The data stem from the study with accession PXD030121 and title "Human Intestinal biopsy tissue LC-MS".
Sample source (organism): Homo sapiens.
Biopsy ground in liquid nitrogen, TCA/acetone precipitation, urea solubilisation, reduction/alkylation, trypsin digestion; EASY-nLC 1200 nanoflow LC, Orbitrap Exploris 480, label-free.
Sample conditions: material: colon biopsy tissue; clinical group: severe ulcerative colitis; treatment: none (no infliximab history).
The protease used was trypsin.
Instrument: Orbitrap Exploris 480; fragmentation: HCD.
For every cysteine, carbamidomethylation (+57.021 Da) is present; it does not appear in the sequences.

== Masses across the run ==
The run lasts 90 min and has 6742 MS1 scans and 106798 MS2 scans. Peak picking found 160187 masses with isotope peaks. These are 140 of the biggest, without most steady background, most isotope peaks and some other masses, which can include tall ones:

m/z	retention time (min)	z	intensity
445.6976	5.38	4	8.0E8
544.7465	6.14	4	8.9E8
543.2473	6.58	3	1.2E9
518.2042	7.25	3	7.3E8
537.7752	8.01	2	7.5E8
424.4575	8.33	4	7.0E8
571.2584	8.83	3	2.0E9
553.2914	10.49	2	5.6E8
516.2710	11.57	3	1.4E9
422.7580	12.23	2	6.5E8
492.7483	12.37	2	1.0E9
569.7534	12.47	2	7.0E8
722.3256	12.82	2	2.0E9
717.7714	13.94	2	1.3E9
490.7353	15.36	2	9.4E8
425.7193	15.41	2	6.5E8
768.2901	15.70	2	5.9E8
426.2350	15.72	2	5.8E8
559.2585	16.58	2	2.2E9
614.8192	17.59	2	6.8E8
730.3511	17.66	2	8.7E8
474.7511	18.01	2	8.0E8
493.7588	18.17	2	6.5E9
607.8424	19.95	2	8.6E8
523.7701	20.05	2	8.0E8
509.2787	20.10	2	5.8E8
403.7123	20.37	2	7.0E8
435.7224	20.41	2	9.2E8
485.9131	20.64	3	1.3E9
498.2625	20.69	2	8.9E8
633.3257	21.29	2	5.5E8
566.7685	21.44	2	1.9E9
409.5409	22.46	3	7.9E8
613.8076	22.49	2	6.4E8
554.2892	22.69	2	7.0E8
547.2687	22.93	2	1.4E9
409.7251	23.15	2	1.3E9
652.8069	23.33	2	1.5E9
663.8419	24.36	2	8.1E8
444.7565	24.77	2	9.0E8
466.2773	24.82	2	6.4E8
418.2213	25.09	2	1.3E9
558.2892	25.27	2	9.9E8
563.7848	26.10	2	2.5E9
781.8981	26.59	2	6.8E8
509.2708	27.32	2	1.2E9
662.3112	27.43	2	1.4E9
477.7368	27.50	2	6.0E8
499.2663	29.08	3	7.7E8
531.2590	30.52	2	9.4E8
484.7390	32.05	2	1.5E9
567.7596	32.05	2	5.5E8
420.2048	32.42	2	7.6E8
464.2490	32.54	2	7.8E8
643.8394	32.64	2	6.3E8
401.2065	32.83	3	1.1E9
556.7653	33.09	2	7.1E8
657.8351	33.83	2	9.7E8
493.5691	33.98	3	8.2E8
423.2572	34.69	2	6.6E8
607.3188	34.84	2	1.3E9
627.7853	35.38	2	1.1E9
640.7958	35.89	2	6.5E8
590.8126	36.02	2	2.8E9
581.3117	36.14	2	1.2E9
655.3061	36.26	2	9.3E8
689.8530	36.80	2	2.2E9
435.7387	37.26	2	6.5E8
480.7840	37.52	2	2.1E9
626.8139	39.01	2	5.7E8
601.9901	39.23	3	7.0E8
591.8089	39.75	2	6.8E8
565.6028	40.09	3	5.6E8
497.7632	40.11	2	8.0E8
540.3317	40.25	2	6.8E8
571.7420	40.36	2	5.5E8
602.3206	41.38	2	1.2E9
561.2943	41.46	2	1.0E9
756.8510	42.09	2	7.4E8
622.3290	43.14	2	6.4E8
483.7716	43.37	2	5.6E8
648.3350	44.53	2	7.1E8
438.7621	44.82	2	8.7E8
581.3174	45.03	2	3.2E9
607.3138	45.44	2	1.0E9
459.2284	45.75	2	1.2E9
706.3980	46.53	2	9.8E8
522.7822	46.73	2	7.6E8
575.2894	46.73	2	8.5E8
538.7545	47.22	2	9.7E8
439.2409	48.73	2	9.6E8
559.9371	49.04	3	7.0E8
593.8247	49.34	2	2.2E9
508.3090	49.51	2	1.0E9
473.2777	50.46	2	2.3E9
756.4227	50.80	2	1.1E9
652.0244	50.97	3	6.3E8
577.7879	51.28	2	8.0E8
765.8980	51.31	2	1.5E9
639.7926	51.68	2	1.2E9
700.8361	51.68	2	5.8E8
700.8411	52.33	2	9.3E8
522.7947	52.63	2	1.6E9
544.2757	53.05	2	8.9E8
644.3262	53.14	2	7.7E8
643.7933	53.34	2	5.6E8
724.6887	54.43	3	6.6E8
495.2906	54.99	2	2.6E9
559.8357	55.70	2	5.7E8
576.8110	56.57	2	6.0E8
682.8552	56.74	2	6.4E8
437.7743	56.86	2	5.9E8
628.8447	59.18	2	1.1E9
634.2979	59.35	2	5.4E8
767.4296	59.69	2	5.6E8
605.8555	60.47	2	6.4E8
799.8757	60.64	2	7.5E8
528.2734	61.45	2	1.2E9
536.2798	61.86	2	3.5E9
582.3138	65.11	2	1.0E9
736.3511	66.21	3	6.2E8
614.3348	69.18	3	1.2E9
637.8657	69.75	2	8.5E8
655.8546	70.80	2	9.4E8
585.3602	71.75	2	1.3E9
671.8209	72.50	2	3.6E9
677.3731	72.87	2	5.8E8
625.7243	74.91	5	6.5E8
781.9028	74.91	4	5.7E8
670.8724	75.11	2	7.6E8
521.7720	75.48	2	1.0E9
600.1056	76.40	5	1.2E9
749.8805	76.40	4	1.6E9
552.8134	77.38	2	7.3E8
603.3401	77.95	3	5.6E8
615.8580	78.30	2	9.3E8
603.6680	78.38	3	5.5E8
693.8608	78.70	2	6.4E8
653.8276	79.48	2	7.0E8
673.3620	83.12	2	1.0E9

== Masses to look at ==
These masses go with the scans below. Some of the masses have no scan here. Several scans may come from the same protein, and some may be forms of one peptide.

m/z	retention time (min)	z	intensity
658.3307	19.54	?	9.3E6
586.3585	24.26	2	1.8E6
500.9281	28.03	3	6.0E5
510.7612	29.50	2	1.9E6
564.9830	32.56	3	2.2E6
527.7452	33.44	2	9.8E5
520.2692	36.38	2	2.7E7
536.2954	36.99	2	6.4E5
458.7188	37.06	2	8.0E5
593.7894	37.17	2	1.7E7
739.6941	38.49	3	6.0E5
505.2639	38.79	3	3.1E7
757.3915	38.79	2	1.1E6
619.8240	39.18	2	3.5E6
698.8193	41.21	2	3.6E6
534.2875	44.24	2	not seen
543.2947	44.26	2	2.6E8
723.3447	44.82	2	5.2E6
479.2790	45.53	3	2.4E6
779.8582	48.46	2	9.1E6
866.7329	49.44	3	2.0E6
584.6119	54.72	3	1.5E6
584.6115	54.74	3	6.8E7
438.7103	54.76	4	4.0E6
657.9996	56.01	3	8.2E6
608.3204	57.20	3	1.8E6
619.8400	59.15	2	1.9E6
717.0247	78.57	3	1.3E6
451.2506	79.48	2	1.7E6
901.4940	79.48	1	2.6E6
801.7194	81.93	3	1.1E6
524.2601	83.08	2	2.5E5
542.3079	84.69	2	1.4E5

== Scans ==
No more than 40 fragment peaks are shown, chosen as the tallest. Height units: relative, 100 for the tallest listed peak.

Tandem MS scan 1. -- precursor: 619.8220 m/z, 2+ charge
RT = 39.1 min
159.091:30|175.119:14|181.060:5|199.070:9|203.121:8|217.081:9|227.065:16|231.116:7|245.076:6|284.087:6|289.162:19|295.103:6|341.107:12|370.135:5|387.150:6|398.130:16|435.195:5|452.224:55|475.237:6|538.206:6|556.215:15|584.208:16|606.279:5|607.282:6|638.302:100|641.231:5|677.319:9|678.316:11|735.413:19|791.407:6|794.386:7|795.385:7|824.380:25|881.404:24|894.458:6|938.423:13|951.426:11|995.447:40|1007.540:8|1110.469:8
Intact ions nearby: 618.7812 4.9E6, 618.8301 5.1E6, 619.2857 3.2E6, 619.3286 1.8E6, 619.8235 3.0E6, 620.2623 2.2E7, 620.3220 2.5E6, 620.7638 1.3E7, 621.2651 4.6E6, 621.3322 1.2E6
Candidate: ESSTVFELK[+43.0058]R
Confidence: about even, 40%
Fragment assignments: 175.12 is y1, 735.41 is y5, 217.08 is b2, 199.07 is b2-H2O, 387.15 is b4-H2O

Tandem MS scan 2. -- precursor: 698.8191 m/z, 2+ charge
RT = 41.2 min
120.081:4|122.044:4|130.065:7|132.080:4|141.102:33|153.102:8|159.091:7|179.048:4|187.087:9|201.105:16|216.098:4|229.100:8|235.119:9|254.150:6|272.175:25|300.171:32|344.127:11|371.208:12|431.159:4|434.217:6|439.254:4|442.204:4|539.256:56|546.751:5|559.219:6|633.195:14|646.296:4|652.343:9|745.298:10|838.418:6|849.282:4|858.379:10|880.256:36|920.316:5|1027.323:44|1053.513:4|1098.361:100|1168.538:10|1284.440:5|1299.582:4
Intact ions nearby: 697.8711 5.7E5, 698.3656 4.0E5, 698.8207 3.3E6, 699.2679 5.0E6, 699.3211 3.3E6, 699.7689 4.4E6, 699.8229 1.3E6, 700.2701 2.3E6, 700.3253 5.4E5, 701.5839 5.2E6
Candidate: PMDSQWIPHAQS
Confidence: almost certain, 99%
Fragment assignments: 442.20 is y4, 539.26 is y5, 652.34 is y6, 838.42 is y7, 1053.51 is y9, 1168.54 is y10, 1299.58 is y11, 229.10 is b2, 344.13 is b3, 431.16 is b4, 559.22 is b5, 745.30 is b6, 858.38 is b7, 546.75 is b9++, 646.30 is b11++, 216.10 is y2-H2O, 201.11 is a2, 434.22 is int PHAQ, 159.09 is immonium W

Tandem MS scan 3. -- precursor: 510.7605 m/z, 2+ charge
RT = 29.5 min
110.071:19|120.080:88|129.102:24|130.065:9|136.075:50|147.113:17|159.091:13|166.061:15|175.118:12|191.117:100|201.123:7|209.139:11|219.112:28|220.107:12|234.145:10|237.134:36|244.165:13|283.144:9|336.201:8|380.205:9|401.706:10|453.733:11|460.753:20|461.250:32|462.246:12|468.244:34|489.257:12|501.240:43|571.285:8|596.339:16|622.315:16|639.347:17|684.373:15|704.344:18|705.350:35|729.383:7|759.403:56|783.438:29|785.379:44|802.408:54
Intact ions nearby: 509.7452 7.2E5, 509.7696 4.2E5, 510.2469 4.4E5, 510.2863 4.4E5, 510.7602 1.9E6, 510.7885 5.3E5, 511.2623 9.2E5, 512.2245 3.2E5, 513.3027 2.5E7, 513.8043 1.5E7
Candidate: AFYK[+43.0058]SFSK
Confidence: highly likely, 90%
Fragment assignments: 147.11 is y1, 234.15 is y2, 468.24 is y4, 639.35 is y5, 802.41 is y6, 401.71 is y6++, 219.11 is b2, 129.10 is y1-H2O, 622.32 is y5-NH3, 785.38 is y6-NH3, 191.12 is a2, 120.08 is immonium F, 136.08 is immonium Y

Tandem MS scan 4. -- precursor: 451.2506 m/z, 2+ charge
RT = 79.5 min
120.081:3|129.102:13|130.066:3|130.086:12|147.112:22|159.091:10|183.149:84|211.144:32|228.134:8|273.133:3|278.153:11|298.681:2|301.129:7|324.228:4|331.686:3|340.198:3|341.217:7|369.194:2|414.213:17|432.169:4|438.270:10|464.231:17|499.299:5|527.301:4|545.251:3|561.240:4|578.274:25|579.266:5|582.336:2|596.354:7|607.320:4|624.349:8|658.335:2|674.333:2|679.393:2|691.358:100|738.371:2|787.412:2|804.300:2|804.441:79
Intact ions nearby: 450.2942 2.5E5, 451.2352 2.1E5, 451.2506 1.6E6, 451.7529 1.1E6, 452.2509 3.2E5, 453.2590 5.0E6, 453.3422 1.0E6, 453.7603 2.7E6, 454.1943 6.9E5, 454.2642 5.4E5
Candidate: PLLNWMK
Confidence: almost certain, 99%
Fragment assignments: 147.11 is y1, 278.15 is y2, 464.23 is y3, 578.27 is y4, 691.36 is y5, 804.44 is y6, 211.14 is b2, 324.23 is b3, 438.27 is b4, 624.35 is b5, 129.10 is y1-H2O, 130.09 is y1-NH3, 674.33 is y5-NH3, 787.41 is y6-NH3, 607.32 is b5-NH3, 183.15 is a2, 596.35 is a5, 228.13 is int LN, 273.13 is int NW-CO, 301.13 is int NW, 341.22 is int LLN, 414.21 is int LNW, 432.17 is int NWM, 545.25 is int LNWM, 159.09 is immonium W

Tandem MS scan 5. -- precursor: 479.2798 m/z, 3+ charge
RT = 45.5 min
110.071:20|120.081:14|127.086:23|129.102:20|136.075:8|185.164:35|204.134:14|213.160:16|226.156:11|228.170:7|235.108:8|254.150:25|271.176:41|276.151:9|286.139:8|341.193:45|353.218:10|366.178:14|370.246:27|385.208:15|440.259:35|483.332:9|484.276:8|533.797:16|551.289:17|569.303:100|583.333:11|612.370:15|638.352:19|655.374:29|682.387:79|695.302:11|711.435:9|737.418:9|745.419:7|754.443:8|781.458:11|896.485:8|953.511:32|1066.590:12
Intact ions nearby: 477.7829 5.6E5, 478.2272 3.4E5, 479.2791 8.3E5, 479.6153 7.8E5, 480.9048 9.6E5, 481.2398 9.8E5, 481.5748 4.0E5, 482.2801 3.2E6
Candidate: [+43.0058]-VKVLGDVIEVHGK
Confidence: highly likely, 85%
Fragment assignments: 204.13 is y2, 341.19 is y3, 440.26 is y4, 569.30 is y5, 682.39 is y6, 781.46 is y7, 896.49 is y8, 953.51 is y9, 1066.59 is y10, 533.80 is y10++, 583.33 is y11++, 271.18 is b2, 370.25 is b3, 483.33 is b4, 655.37 is b6, 754.44 is b7, 129.10 is y1-H2O, 551.29 is y5-H2O, 276.15 is y5-H2O++, 254.15 is b2-NH3, 127.09 is b2-H2O++, 353.22 is b3-NH3, 638.35 is b6-NH3, 737.42 is b7-NH3, 185.16 is int VL-CO, 213.16 is int VL, 228.17 is int KV, 286.14 is int LGD, 366.18 is int EVH, 385.21 is int VLGD, 110.07 is immonium H

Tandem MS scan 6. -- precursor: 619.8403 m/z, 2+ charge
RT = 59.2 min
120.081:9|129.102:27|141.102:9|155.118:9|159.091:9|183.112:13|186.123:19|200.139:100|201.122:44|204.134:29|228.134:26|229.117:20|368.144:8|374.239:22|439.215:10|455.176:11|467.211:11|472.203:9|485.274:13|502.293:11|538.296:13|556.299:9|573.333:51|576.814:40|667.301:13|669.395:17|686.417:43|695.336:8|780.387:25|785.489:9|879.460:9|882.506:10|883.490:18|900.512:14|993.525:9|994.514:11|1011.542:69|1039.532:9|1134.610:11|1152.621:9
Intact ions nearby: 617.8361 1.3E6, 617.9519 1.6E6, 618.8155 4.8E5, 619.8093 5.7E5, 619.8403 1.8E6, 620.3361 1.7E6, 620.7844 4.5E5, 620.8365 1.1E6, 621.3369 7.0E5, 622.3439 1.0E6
Candidate: NIE[-18.0106]DVIAQGIGK
Confidence: more likely than not, 75%
Lower-ranked matches: NIED[-18.0106]VIAQGIGK (less likely, 10%)
Fragment assignments (first sequence): 204.13 is y2, 374.24 is y4, 502.29 is y5, 573.33 is y6, 686.42 is y7, 785.49 is y8, 900.51 is y9, 1011.54 is y10, 228.13 is b2, 129.10 is y1-H2O, 186.12 is y2-H2O, 485.27 is y5-NH3, 669.40 is y7-NH3, 882.51 is y9-H2O, 883.49 is y9-NH3, 993.53 is y10-H2O, 994.51 is y10-NH3, 200.14 is a2, 439.22 is int IE[-18.0106]DV

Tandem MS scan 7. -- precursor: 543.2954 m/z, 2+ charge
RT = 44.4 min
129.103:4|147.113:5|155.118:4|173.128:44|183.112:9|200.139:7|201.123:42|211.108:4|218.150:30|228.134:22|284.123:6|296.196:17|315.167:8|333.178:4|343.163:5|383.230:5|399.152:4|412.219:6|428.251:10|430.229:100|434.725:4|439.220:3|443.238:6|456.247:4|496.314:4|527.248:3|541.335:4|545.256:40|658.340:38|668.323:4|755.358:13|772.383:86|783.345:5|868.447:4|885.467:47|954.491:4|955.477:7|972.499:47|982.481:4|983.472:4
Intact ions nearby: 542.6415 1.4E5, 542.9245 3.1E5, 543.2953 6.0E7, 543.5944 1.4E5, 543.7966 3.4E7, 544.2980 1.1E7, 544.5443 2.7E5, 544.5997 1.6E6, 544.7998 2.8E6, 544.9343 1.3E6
Candidate: LSLNIDPDAK
Confidence: almost certain, 99%
Fragment assignments: 147.11 is y1, 218.15 is y2, 333.18 is y3, 430.23 is y4, 545.26 is y5, 658.34 is y6, 772.38 is y7, 885.47 is y8, 443.24 is y8++, 972.50 is y9, 201.12 is b2, 428.25 is b4, 541.34 is b5, 868.45 is b8, 129.10 is y1-H2O, 200.14 is y2-H2O, 315.17 is y3-H2O, 412.22 is y4-H2O, 527.25 is y5-H2O, 755.36 is y7-NH3, 434.73 is y8-NH3++, 954.49 is y9-H2O, 955.48 is y9-NH3, 183.11 is b2-H2O, 296.20 is b3-H2O, 173.13 is a2, 228.13 is int LN, 284.12 is int PDA, 343.16 is int NID, 399.15 is int DPDA, 456.25 is int LNID

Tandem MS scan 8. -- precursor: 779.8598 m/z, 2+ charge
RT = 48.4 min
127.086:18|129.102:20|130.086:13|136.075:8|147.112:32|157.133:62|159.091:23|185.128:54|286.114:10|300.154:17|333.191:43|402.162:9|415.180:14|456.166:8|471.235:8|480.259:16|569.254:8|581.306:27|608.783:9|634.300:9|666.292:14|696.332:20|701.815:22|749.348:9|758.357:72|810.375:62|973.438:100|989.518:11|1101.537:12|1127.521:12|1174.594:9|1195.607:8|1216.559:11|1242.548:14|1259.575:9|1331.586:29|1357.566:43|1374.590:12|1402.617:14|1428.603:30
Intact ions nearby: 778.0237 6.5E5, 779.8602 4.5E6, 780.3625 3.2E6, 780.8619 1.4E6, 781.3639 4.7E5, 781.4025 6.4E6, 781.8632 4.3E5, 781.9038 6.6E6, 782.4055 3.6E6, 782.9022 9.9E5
Candidate: unknown

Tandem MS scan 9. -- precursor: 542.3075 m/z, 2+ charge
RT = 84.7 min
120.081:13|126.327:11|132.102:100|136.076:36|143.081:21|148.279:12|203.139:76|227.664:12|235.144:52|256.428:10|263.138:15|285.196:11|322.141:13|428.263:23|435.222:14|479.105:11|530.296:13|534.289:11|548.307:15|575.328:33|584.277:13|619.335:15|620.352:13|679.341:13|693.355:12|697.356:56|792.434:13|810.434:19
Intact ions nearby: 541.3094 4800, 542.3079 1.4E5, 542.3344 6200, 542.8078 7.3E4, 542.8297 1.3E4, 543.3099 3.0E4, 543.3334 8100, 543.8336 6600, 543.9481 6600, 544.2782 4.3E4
Candidate: YVASYLLAAL
Confidence: almost certain, 99%
Fragment assignments: 132.10 is y1, 203.14 is y2, 263.14 is b2, 584.28 is b5, 697.36 is b6, 810.43 is b7, 679.34 is b6-H2O, 792.43 is b7-H2O, 235.14 is a2, 143.08 is int AA, 322.14 is int ASY, 435.22 is int ASYL, 136.08 is immonium Y

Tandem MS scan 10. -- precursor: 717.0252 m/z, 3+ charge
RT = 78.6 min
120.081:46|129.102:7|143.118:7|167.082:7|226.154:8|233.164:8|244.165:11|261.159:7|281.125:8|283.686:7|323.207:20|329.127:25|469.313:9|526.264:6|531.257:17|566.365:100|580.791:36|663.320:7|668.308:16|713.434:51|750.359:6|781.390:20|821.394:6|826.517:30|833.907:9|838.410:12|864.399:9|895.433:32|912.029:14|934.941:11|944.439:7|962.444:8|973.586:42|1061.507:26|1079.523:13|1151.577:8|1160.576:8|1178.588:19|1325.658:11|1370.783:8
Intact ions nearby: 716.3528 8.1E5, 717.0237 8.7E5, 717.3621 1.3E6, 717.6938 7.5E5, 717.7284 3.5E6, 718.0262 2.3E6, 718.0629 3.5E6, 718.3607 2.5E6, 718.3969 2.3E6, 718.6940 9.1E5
Candidate: EAVEKEFEPLLNWMK[+43.0058]DK
Confidence: less likely, 30%
Lower-ranked matches: EAVEKEFEPLLNWMKDK[+43.0058] (less likely, 5%)
Fragment assignments (first sequence): 750.36 is y5, 864.40 is y6, 962.44 is b8, 129.10 is y1-H2O, 944.44 is b8-H2O, 120.08 is immonium F

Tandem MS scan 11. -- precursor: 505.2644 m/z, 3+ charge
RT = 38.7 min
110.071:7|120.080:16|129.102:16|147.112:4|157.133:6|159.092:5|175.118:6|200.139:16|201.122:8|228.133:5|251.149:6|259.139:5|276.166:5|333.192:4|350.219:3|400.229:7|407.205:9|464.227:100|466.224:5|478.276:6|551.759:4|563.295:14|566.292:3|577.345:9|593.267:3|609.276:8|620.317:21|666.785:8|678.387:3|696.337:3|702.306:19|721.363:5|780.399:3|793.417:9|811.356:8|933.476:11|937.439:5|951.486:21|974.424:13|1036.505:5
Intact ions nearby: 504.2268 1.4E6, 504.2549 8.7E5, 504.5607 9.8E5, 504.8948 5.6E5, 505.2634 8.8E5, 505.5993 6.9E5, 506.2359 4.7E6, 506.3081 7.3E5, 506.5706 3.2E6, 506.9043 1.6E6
Candidate: NLLHVTDTGVGMTR
Confidence: almost certain, 99%
Fragment assignments: 175.12 is y1, 276.17 is y2, 407.21 is y3, 464.23 is y4, 563.30 is y5, 620.32 is y6, 721.36 is y7, 937.44 is y9, 1036.51 is y10, 228.13 is b2, 478.28 is b4, 577.35 is b5, 678.39 is b6, 793.42 is b7, 951.49 is b9, 259.14 is y2-NH3, 933.48 is b9-H2O, 200.14 is a2, 201.12 is int VT, 251.15 is int LH, 350.22 is int LHV, 110.07 is immonium H

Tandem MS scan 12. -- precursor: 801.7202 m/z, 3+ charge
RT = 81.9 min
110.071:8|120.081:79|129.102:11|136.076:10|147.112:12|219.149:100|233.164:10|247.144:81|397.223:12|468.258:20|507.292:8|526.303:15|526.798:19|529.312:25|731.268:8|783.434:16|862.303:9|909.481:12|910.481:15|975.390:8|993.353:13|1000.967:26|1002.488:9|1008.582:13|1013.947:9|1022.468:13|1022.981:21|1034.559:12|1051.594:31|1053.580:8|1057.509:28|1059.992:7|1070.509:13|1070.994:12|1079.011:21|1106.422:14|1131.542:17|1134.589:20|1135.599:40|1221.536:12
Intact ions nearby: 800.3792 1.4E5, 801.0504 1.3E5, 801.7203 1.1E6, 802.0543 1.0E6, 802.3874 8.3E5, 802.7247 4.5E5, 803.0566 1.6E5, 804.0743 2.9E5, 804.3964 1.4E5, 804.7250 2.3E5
Candidate: VFITDDFHDMMPK[+43.0058]YLNFVK
Confidence: about even, 40%
Fragment assignments: 147.11 is y1, 507.29 is y4, 783.43 is y6, 1051.59 is y8, 526.30 is y8++, 1022.47 is y16++, 1079.01 is y17++, 247.14 is b2, 129.10 is y1-H2O, 1034.56 is y8-NH3, 1013.95 is y16-NH3++, 219.15 is a2, 110.07 is immonium H, 120.08 is immonium F, 136.08 is immonium Y

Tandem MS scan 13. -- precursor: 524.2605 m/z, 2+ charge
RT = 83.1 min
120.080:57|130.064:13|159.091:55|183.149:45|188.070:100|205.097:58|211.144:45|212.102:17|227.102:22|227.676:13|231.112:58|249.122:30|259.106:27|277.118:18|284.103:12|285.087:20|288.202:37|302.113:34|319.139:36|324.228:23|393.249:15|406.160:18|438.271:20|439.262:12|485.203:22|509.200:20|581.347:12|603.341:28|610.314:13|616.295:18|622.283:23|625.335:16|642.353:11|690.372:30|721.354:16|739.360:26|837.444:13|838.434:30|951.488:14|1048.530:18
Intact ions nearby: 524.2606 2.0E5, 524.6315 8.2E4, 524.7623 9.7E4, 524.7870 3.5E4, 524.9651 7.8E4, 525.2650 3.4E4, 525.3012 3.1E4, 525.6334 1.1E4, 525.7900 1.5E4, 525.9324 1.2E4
Candidate: EFEPLLNW
Confidence: almost certain, 99%
Fragment assignments: 205.10 is y1, 319.14 is y2, 642.35 is y5, 277.12 is b2, 406.16 is b3, 616.30 is b5, 302.11 is y2-NH3, 625.34 is y5-NH3, 259.11 is b2-H2O, 485.20 is b4-H2O, 249.12 is a2, 324.23 is int PLL, 438.27 is int PLLN, 120.08 is immonium F, 159.09 is immonium W

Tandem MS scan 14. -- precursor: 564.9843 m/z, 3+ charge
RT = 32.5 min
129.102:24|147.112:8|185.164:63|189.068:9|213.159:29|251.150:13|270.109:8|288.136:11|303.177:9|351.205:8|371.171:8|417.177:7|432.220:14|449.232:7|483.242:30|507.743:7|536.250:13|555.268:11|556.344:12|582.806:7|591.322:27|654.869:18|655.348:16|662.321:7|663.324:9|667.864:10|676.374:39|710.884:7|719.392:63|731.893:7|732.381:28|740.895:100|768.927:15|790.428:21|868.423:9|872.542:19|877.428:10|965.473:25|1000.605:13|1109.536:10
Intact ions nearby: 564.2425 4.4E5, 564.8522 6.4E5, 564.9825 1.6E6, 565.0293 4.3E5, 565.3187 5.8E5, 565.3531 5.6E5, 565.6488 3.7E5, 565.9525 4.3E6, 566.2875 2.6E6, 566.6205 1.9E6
Candidate: IVEGILK[+43.0058]RPPDEQR
Confidence: highly likely, 85%
Fragment assignments: 303.18 is y2, 432.22 is y3, 449.23 is y7++, 591.32 is y9++, 676.37 is y11++, 740.90 is y12++, 790.43 is y13++, 213.16 is b2, 582.81 is y9-NH3++, 667.86 is y11-NH3++, 731.89 is y12-H2O++, 732.38 is y12-NH3++, 185.16 is a2

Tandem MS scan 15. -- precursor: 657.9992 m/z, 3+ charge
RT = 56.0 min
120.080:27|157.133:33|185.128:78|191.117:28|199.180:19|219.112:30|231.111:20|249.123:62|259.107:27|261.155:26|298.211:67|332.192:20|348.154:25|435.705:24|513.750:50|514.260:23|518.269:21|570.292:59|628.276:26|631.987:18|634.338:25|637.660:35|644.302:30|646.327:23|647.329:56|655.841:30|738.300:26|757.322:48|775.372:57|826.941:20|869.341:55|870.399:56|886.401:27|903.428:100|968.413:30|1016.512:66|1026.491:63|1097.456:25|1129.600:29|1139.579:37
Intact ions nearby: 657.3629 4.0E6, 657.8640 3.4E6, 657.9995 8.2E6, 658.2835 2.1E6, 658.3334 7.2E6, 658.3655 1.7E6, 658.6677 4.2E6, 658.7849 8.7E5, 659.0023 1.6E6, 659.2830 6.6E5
Candidate: EFGTNIK[+43.0058]LGVIEDHSNR
Confidence: about even, 40%
Fragment assignments: 628.28 is y5, 757.32 is y6, 870.40 is y7, 435.71 is y7++, 1026.49 is y9, 513.75 is y9++, 1139.58 is y10, 570.29 is y10++, 655.84 is y11++, 647.33 is y11-NH3++, 259.11 is b2-H2O, 644.30 is b6-H2O, 249.12 is a2, 120.08 is immonium F

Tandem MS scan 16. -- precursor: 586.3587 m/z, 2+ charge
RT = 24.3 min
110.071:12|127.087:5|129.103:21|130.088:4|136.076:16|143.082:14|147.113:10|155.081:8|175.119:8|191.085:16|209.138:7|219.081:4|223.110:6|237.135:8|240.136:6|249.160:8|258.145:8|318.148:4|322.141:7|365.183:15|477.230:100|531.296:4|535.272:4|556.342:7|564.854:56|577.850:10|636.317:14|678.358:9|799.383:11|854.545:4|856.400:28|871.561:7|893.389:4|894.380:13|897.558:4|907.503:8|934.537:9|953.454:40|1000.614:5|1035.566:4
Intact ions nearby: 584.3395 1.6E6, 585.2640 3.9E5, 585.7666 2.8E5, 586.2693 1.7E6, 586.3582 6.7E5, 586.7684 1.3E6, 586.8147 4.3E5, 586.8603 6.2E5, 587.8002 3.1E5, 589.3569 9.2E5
Candidate: no peptide assigned

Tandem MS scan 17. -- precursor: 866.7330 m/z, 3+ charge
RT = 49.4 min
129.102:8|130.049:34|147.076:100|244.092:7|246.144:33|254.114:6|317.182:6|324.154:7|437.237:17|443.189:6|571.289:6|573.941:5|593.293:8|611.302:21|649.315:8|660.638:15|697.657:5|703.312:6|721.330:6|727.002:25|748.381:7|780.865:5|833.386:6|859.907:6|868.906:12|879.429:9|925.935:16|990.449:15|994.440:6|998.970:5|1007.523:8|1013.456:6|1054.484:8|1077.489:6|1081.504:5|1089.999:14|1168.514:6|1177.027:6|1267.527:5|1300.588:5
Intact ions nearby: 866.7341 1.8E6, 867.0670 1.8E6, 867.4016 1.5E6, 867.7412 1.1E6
Candidate: SSPPELPDVMKPQDSGSSANEQAVQ
Confidence: highly likely, 90%
Fragment assignments: 147.08 is y1, 246.14 is y2, 317.18 is y3, 990.45 is y10, 1077.49 is y11, 994.44 is y19++, 611.30 is b6, 833.39 is b16++, 1177.03 is b23++, 130.05 is y1-NH3, 254.11 is b3-H2O, 593.29 is b6-H2O, 1168.51 is b23-NH3++, 244.09 is int QD, 324.15 is int PPE, 437.24 is int PPEL, 443.19 is int ANEQ, 571.29 is int PDVMK, 649.32 is int PPELPD

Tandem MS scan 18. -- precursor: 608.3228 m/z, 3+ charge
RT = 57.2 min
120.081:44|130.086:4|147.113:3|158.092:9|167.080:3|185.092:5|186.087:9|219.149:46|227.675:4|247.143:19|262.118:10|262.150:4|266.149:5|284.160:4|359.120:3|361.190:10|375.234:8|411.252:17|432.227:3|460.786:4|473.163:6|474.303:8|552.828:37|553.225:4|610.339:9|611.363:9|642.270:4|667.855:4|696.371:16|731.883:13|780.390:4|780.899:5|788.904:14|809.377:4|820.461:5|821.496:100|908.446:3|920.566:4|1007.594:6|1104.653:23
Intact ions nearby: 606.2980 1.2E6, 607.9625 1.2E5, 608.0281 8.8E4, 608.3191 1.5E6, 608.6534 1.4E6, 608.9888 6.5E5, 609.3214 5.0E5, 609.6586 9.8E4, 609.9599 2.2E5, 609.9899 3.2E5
Candidate: VFNAGDDPSVPLHVLSR
Confidence: almost certain, 99%
Fragment assignments: 262.15 is y2, 375.23 is y3, 474.30 is y4, 611.36 is y5, 821.50 is y7, 411.25 is y7++, 920.57 is y8, 460.79 is y8++, 1007.59 is y9, 1104.65 is y10, 552.83 is y10++, 610.34 is y11++, 667.86 is y12++, 696.37 is y13++, 731.88 is y14++, 788.90 is y15++, 247.14 is b2, 361.19 is b3, 432.23 is b4, 158.09 is y1-NH3, 780.39 is y15-NH3++, 219.15 is a2, 167.08 is int PS-H2O, 185.09 is int PS, 186.09 is int NA, 262.12 is int FN, 266.15 is int PSV-H2O, 284.16 is int PSV, 359.12 is int AGDD, 120.08 is immonium F, 780.90 is y15-NH3++ isotope

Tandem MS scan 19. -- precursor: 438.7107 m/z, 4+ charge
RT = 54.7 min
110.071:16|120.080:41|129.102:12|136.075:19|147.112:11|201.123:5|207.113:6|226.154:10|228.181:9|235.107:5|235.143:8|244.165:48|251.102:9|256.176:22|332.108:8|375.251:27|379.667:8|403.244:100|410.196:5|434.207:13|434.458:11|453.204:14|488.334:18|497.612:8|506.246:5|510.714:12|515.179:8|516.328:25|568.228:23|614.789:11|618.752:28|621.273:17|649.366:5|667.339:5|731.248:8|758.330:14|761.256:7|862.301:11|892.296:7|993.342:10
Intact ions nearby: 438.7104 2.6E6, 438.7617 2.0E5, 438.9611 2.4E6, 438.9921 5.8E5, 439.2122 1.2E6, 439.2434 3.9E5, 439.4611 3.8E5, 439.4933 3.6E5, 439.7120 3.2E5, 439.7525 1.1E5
Candidate: RVFITDDFHDMMPK
Confidence: almost certain, 99%
Fragment assignments: 147.11 is y1, 244.17 is y2, 506.25 is y4, 621.27 is y5, 758.33 is y6, 379.67 is y6++, 453.20 is y7++, 510.71 is y8++, 568.23 is y9++, 618.75 is y10++, 256.18 is b2, 403.24 is b3, 516.33 is b4, 129.10 is y1-H2O, 226.15 is y2-H2O, 120.08 is b2-NH3++, 614.79 is b10-H2O++, 228.18 is a2, 375.25 is a3, 488.33 is a4, 434.21 is prec-H2O++++, 434.46 is prec-NH3++++, 332.11 is int TDD, 110.07 is immonium H

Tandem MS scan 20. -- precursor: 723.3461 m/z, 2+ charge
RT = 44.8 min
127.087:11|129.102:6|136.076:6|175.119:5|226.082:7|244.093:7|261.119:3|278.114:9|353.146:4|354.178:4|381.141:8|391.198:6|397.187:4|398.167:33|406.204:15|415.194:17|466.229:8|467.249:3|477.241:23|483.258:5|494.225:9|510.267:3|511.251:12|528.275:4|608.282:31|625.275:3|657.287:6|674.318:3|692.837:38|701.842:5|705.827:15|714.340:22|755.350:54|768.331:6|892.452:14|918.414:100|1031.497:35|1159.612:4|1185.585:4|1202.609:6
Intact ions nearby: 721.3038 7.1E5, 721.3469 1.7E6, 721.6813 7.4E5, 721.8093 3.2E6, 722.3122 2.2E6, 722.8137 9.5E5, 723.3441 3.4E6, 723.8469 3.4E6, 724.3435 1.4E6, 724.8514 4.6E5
Candidate: QDK[+43.0058]IYFMAGSSR
Confidence: highly likely, 90%
Fragment assignments: 175.12 is y1, 406.20 is y4, 477.24 is y5, 608.28 is y6, 755.35 is y7, 918.41 is y8, 1031.50 is y9, 1202.61 is y10, 244.09 is b2, 415.19 is b3, 528.28 is b4, 226.08 is b2-H2O, 397.19 is b3-H2O, 398.17 is b3-NH3, 510.27 is b4-H2O, 511.25 is b4-NH3, 674.32 is b5-NH3, 714.34 is prec-H2O++, 136.08 is immonium Y

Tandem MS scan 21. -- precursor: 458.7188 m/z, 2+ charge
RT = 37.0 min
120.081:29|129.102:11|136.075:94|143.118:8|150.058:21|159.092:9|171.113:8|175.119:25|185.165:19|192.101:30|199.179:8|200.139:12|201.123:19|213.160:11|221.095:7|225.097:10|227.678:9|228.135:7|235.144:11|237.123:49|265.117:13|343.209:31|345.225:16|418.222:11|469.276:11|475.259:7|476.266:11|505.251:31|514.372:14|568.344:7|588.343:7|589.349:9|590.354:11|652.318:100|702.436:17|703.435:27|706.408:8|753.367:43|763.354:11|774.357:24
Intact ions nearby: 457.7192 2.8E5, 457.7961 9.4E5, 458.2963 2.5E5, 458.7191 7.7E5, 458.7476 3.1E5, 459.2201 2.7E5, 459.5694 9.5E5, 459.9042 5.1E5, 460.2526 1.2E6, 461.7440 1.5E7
Candidate: YTFSGWR
Confidence: almost certain, 99%
Fragment assignments: 175.12 is y1, 418.22 is y3, 505.25 is y4, 652.32 is y5, 753.37 is y6, 265.12 is b2, 237.12 is a2, 120.08 is immonium F, 136.08 is immonium Y, 159.09 is immonium W

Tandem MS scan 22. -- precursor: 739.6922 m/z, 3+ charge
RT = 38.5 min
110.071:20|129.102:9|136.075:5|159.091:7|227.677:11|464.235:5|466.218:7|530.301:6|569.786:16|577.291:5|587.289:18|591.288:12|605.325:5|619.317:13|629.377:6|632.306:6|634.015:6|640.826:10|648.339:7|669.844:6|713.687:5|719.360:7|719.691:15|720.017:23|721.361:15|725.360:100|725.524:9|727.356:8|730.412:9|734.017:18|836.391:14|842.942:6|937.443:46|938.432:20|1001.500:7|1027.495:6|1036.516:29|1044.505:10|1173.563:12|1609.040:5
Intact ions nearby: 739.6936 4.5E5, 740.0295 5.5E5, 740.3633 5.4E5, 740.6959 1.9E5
Candidate: CDKEK[+43.0058]NLLHVTDTGVGMTR
Confidence: less likely, 35%
Fragment assignments: 464.24 is y4, 721.36 is y7, 836.39 is y8, 937.44 is y9, 1036.52 is y10, 1173.56 is y11, 587.29 is y11++, 842.94 is y15++, 466.22 is b7++, 1044.51 is b8, 591.29 is b9++, 640.83 is b10++, 1027.50 is b8-NH3, 632.31 is b10-NH3++, 734.02 is prec-NH3+++, 110.07 is immonium H

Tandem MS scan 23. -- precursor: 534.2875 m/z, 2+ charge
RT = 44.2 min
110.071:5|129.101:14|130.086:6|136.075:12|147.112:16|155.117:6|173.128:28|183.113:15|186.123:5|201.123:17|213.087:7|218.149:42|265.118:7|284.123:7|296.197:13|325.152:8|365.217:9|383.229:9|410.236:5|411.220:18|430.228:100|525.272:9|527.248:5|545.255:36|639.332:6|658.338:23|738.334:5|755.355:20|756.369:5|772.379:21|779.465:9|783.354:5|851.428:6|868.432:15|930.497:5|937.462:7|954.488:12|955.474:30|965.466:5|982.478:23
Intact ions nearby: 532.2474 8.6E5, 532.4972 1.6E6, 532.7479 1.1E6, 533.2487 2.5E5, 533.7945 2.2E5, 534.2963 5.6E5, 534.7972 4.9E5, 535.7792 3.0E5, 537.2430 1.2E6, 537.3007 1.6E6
Against scan 7, the neutral mass is about 18.02 Da lighter. The peaks in common include that scan's y1, y2, y4, y5, y6 and y7. Shifted by that mass: scan 7's b2 to 183.11, b4 to 410.24, y9 to 954.49.
Candidate: LS[-18.0106]LNIDPDAK
Confidence: more likely than not, 75%
Fragment assignments: 147.11 is y1, 218.15 is y2, 430.23 is y4, 545.26 is y5, 658.34 is y6, 772.38 is y7, 954.49 is y9, 183.11 is b2, 296.20 is b3, 410.24 is b4, 129.10 is y1-H2O, 130.09 is y1-NH3, 201.12 is y2-NH3, 527.25 is y5-H2O, 755.36 is y7-NH3, 868.43 is y8-NH3, 937.46 is y9-NH3, 155.12 is a2, 213.09 is int DP, 284.12 is int PDA

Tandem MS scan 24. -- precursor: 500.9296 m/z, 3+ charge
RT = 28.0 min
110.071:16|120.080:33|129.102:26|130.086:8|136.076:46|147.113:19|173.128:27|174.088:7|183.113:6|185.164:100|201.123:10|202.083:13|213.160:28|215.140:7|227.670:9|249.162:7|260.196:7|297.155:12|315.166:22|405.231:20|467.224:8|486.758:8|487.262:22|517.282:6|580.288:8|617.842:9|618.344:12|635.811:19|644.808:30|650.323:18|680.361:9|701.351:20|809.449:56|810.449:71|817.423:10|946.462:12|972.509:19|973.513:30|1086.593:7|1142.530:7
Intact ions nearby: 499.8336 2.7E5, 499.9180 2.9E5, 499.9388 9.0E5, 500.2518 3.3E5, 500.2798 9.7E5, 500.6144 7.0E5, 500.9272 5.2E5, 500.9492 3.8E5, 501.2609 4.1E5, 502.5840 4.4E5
Candidate: VLENVEHYQELK
Confidence: almost certain, 99%
Fragment assignments: 147.11 is y1, 260.20 is y2, 680.36 is y5, 817.42 is y6, 946.46 is y7, 580.29 is y9++, 644.81 is y10++, 701.35 is y11++, 213.16 is b2, 129.10 is y1-H2O, 130.09 is y1-NH3, 1142.53 is y9-NH3, 635.81 is y10-H2O++, 185.16 is a2, 110.07 is immonium H, 136.08 is immonium Y

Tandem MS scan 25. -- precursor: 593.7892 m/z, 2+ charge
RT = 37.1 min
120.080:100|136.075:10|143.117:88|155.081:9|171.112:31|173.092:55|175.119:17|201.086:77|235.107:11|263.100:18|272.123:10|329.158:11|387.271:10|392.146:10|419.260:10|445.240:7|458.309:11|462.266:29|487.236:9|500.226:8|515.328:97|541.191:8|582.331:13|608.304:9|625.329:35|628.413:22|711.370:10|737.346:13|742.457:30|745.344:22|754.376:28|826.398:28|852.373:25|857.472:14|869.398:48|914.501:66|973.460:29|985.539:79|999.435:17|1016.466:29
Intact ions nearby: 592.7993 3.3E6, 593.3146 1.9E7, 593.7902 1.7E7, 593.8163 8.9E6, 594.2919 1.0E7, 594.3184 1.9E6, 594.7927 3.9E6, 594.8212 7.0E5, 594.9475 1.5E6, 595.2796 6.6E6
Candidate: GLFDEYGSKK[+43.0058]
Confidence: more likely than not, 75%
Lower-ranked matches: GLFDEYGSK[+43.0058]K (less likely, 10%)
Fragment assignments (first sequence): 462.27 is y4, 625.33 is y5, 754.38 is y6, 869.40 is y7, 1016.47 is y8, 171.11 is b2, 173.09 is y1-NH3, 445.24 is y4-NH3, 608.30 is y5-NH3, 737.35 is y6-NH3, 852.37 is y7-NH3, 999.44 is y8-NH3, 500.23 is y8-NH3++, 143.12 is a2, 235.11 is int FD-CO, 263.10 is int FD, 392.15 is int FDE, 120.08 is immonium F, 136.08 is immonium Y

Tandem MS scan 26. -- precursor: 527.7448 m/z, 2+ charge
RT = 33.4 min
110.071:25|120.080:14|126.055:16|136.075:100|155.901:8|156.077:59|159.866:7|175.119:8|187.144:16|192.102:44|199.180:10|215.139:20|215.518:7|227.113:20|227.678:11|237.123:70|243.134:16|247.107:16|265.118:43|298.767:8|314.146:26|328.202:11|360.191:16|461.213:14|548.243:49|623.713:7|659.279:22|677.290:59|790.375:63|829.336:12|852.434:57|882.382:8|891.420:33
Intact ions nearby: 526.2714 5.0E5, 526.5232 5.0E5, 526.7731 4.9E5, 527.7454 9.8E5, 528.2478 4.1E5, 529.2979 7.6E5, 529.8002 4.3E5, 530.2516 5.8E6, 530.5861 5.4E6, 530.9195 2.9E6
Candidate: YTWQAEEK
Confidence: highly likely, 85%
Fragment assignments: 790.38 is y6, 891.42 is y7, 265.12 is b2, 247.11 is b2-H2O, 237.12 is a2, 136.08 is immonium Y

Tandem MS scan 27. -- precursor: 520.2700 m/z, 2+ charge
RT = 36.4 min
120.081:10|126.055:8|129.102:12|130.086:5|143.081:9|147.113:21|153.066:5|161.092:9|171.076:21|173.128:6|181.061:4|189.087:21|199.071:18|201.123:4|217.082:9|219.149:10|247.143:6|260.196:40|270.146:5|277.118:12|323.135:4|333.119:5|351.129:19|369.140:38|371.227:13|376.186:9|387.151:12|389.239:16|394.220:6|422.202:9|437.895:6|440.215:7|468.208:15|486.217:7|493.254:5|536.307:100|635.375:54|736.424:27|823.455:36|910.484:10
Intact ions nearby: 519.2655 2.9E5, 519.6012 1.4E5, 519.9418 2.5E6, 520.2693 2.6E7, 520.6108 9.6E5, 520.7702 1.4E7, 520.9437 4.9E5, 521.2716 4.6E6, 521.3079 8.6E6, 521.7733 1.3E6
Candidate: ESSTVFELK
Confidence: almost certain, 99%
Fragment assignments: 147.11 is y1, 260.20 is y2, 389.24 is y3, 536.31 is y4, 635.38 is y5, 736.42 is y6, 823.46 is y7, 910.48 is y8, 217.08 is b2, 129.10 is y1-H2O, 130.09 is y1-NH3, 371.23 is y3-H2O, 199.07 is b2-H2O, 387.15 is b4-H2O, 486.22 is b5-H2O, 189.09 is a2, 173.13 is int TV-CO, 201.12 is int TV, 219.15 is int VF-CO, 247.14 is int VF, 277.12 is int FE, 376.19 is int VFE, 120.08 is immonium F

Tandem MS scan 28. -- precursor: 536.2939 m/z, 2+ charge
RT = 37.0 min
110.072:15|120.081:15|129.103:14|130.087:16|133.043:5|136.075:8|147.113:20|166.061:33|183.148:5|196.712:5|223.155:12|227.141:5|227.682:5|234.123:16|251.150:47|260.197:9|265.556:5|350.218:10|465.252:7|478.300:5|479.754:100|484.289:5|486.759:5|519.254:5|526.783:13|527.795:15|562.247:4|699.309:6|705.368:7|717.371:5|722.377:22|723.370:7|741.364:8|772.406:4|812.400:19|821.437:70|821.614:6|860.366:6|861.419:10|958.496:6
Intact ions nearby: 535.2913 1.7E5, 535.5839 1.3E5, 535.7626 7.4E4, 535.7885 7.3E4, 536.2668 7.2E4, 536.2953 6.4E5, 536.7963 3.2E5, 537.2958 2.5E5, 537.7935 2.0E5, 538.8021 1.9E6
Candidate: IHVDEFALK
Confidence: almost certain, 99%
Fragment assignments: 147.11 is y1, 260.20 is y2, 478.30 is y4, 722.38 is y6, 821.44 is y7, 958.50 is y8, 479.75 is y8++, 251.15 is b2, 350.22 is b3, 465.25 is b4, 741.36 is b6, 812.40 is b7, 129.10 is y1-H2O, 130.09 is y1-NH3, 223.16 is a2, 110.07 is immonium H, 120.08 is immonium F

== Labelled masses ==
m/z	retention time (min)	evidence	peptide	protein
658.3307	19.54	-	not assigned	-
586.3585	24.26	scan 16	not assigned	-
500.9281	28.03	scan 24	VLENVEHYQELK	ALG2
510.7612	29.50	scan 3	AFYK[+43.0058]SFSK	HSP90B1
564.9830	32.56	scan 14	IVEGILK[+43.0058]RPPDEQR	ELOB
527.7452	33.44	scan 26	YTWQAEEK	ATP11B
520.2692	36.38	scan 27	ESSTVFELK	ELOB
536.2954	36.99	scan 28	IHVDEFALK	ATP11B
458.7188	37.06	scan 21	YTFSGWR	PPP1R3D
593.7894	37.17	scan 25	GLFDEYGSKK[+43.0058] (site uncertain)	HSP90B1 (or a close relative)
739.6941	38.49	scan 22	CDKEK[+43.0058]NLLHVTDTGVGMTR (only a guess)	HSP90B1, if the peptide is right
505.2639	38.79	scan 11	NLLHVTDTGVGMTR	HSP90B1
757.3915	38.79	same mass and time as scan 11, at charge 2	NLLHVTDTGVGMTR	HSP90B1
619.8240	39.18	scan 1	ESSTVFELK[+43.0058]R (only a guess)	ELOB, if the peptide is right
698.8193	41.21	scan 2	PMDSQWIPHAQS	STAT5B
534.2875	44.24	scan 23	LS[-18.0106]LNIDPDAK (uncertain)	HSP90B1, if the peptide is right
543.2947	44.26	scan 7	LSLNIDPDAK	HSP90B1
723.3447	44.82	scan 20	QDK[+43.0058]IYFMAGSSR	HSP90B1
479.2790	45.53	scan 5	[+43.0058]-VKVLGDVIEVHGK	CRYAB
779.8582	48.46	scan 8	not assigned	-
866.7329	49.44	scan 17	SSPPELPDVMKPQDSGSSANEQAVQ	ELOB
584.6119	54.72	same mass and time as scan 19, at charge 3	RVFITDDFHDMMPK	HSP90B1
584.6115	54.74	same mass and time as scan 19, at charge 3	RVFITDDFHDMMPK	HSP90B1
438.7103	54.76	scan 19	RVFITDDFHDMMPK	HSP90B1
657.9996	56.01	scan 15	EFGTNIK[+43.0058]LGVIEDHSNR (only a guess)	HSP90B1 (or a close relative), if the peptide is right
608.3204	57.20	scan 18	VFNAGDDPSVPLHVLSR	PPP1R3D
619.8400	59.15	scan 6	NIE[-18.0106]DVIAQGIGK (site uncertain)	RPLP2
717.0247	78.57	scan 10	EAVEKEFEPLLNWMK[+43.0058]DK (only a guess)	HSP90B1, if the peptide is right
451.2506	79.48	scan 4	PLLNWMK	HSP90B1
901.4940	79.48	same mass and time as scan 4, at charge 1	PLLNWMK	HSP90B1
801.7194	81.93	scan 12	VFITDDFHDMMPK[+43.0058]YLNFVK (only a guess)	HSP90B1, if the peptide is right
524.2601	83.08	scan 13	EFEPLLNW	HSP90B1
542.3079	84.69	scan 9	YVASYLLAAL	RPLP2

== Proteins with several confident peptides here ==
- Scans 3, 4, 7, 11, 13, 19, 20 and 25: 8 peptides of Endoplasmin (HSP90B1, P14625). These scans cover residues 143-156, 357-364, 396-405, 415-428, 535-546, 614-623 and 745-754 of its 803 residues. 1 of the peptides could also come from a close relative. Scans 10, 12, 15, 22 and 23 may belong here too.
- Scans 6 and 9: 2 peptides of Large ribosomal subunit protein P2 (RPLP2, P05387). These scans cover residues 3-12 and 50-61 of its 115 residues.
- Scans 14, 17 and 27: 3 peptides of Elongin-B (ELOB, Q15370). These scans cover residues 20-28, 30-43 and 94-118 of its 118 residues. Scan 1 may belong here too.
- Scans 18 and 21: 2 peptides of Protein phosphatase 1 regulatory subunit 3D (PPP1R3D, O95685). These scans cover residues 118-134 and 208-214 of its 299 residues.
- Scans 26 and 28: 2 peptides of Phospholipid-transporting ATPase IF (ATP11B, Q9Y2G3). These scans cover residues 309-316 and 615-623 of its 1177 residues.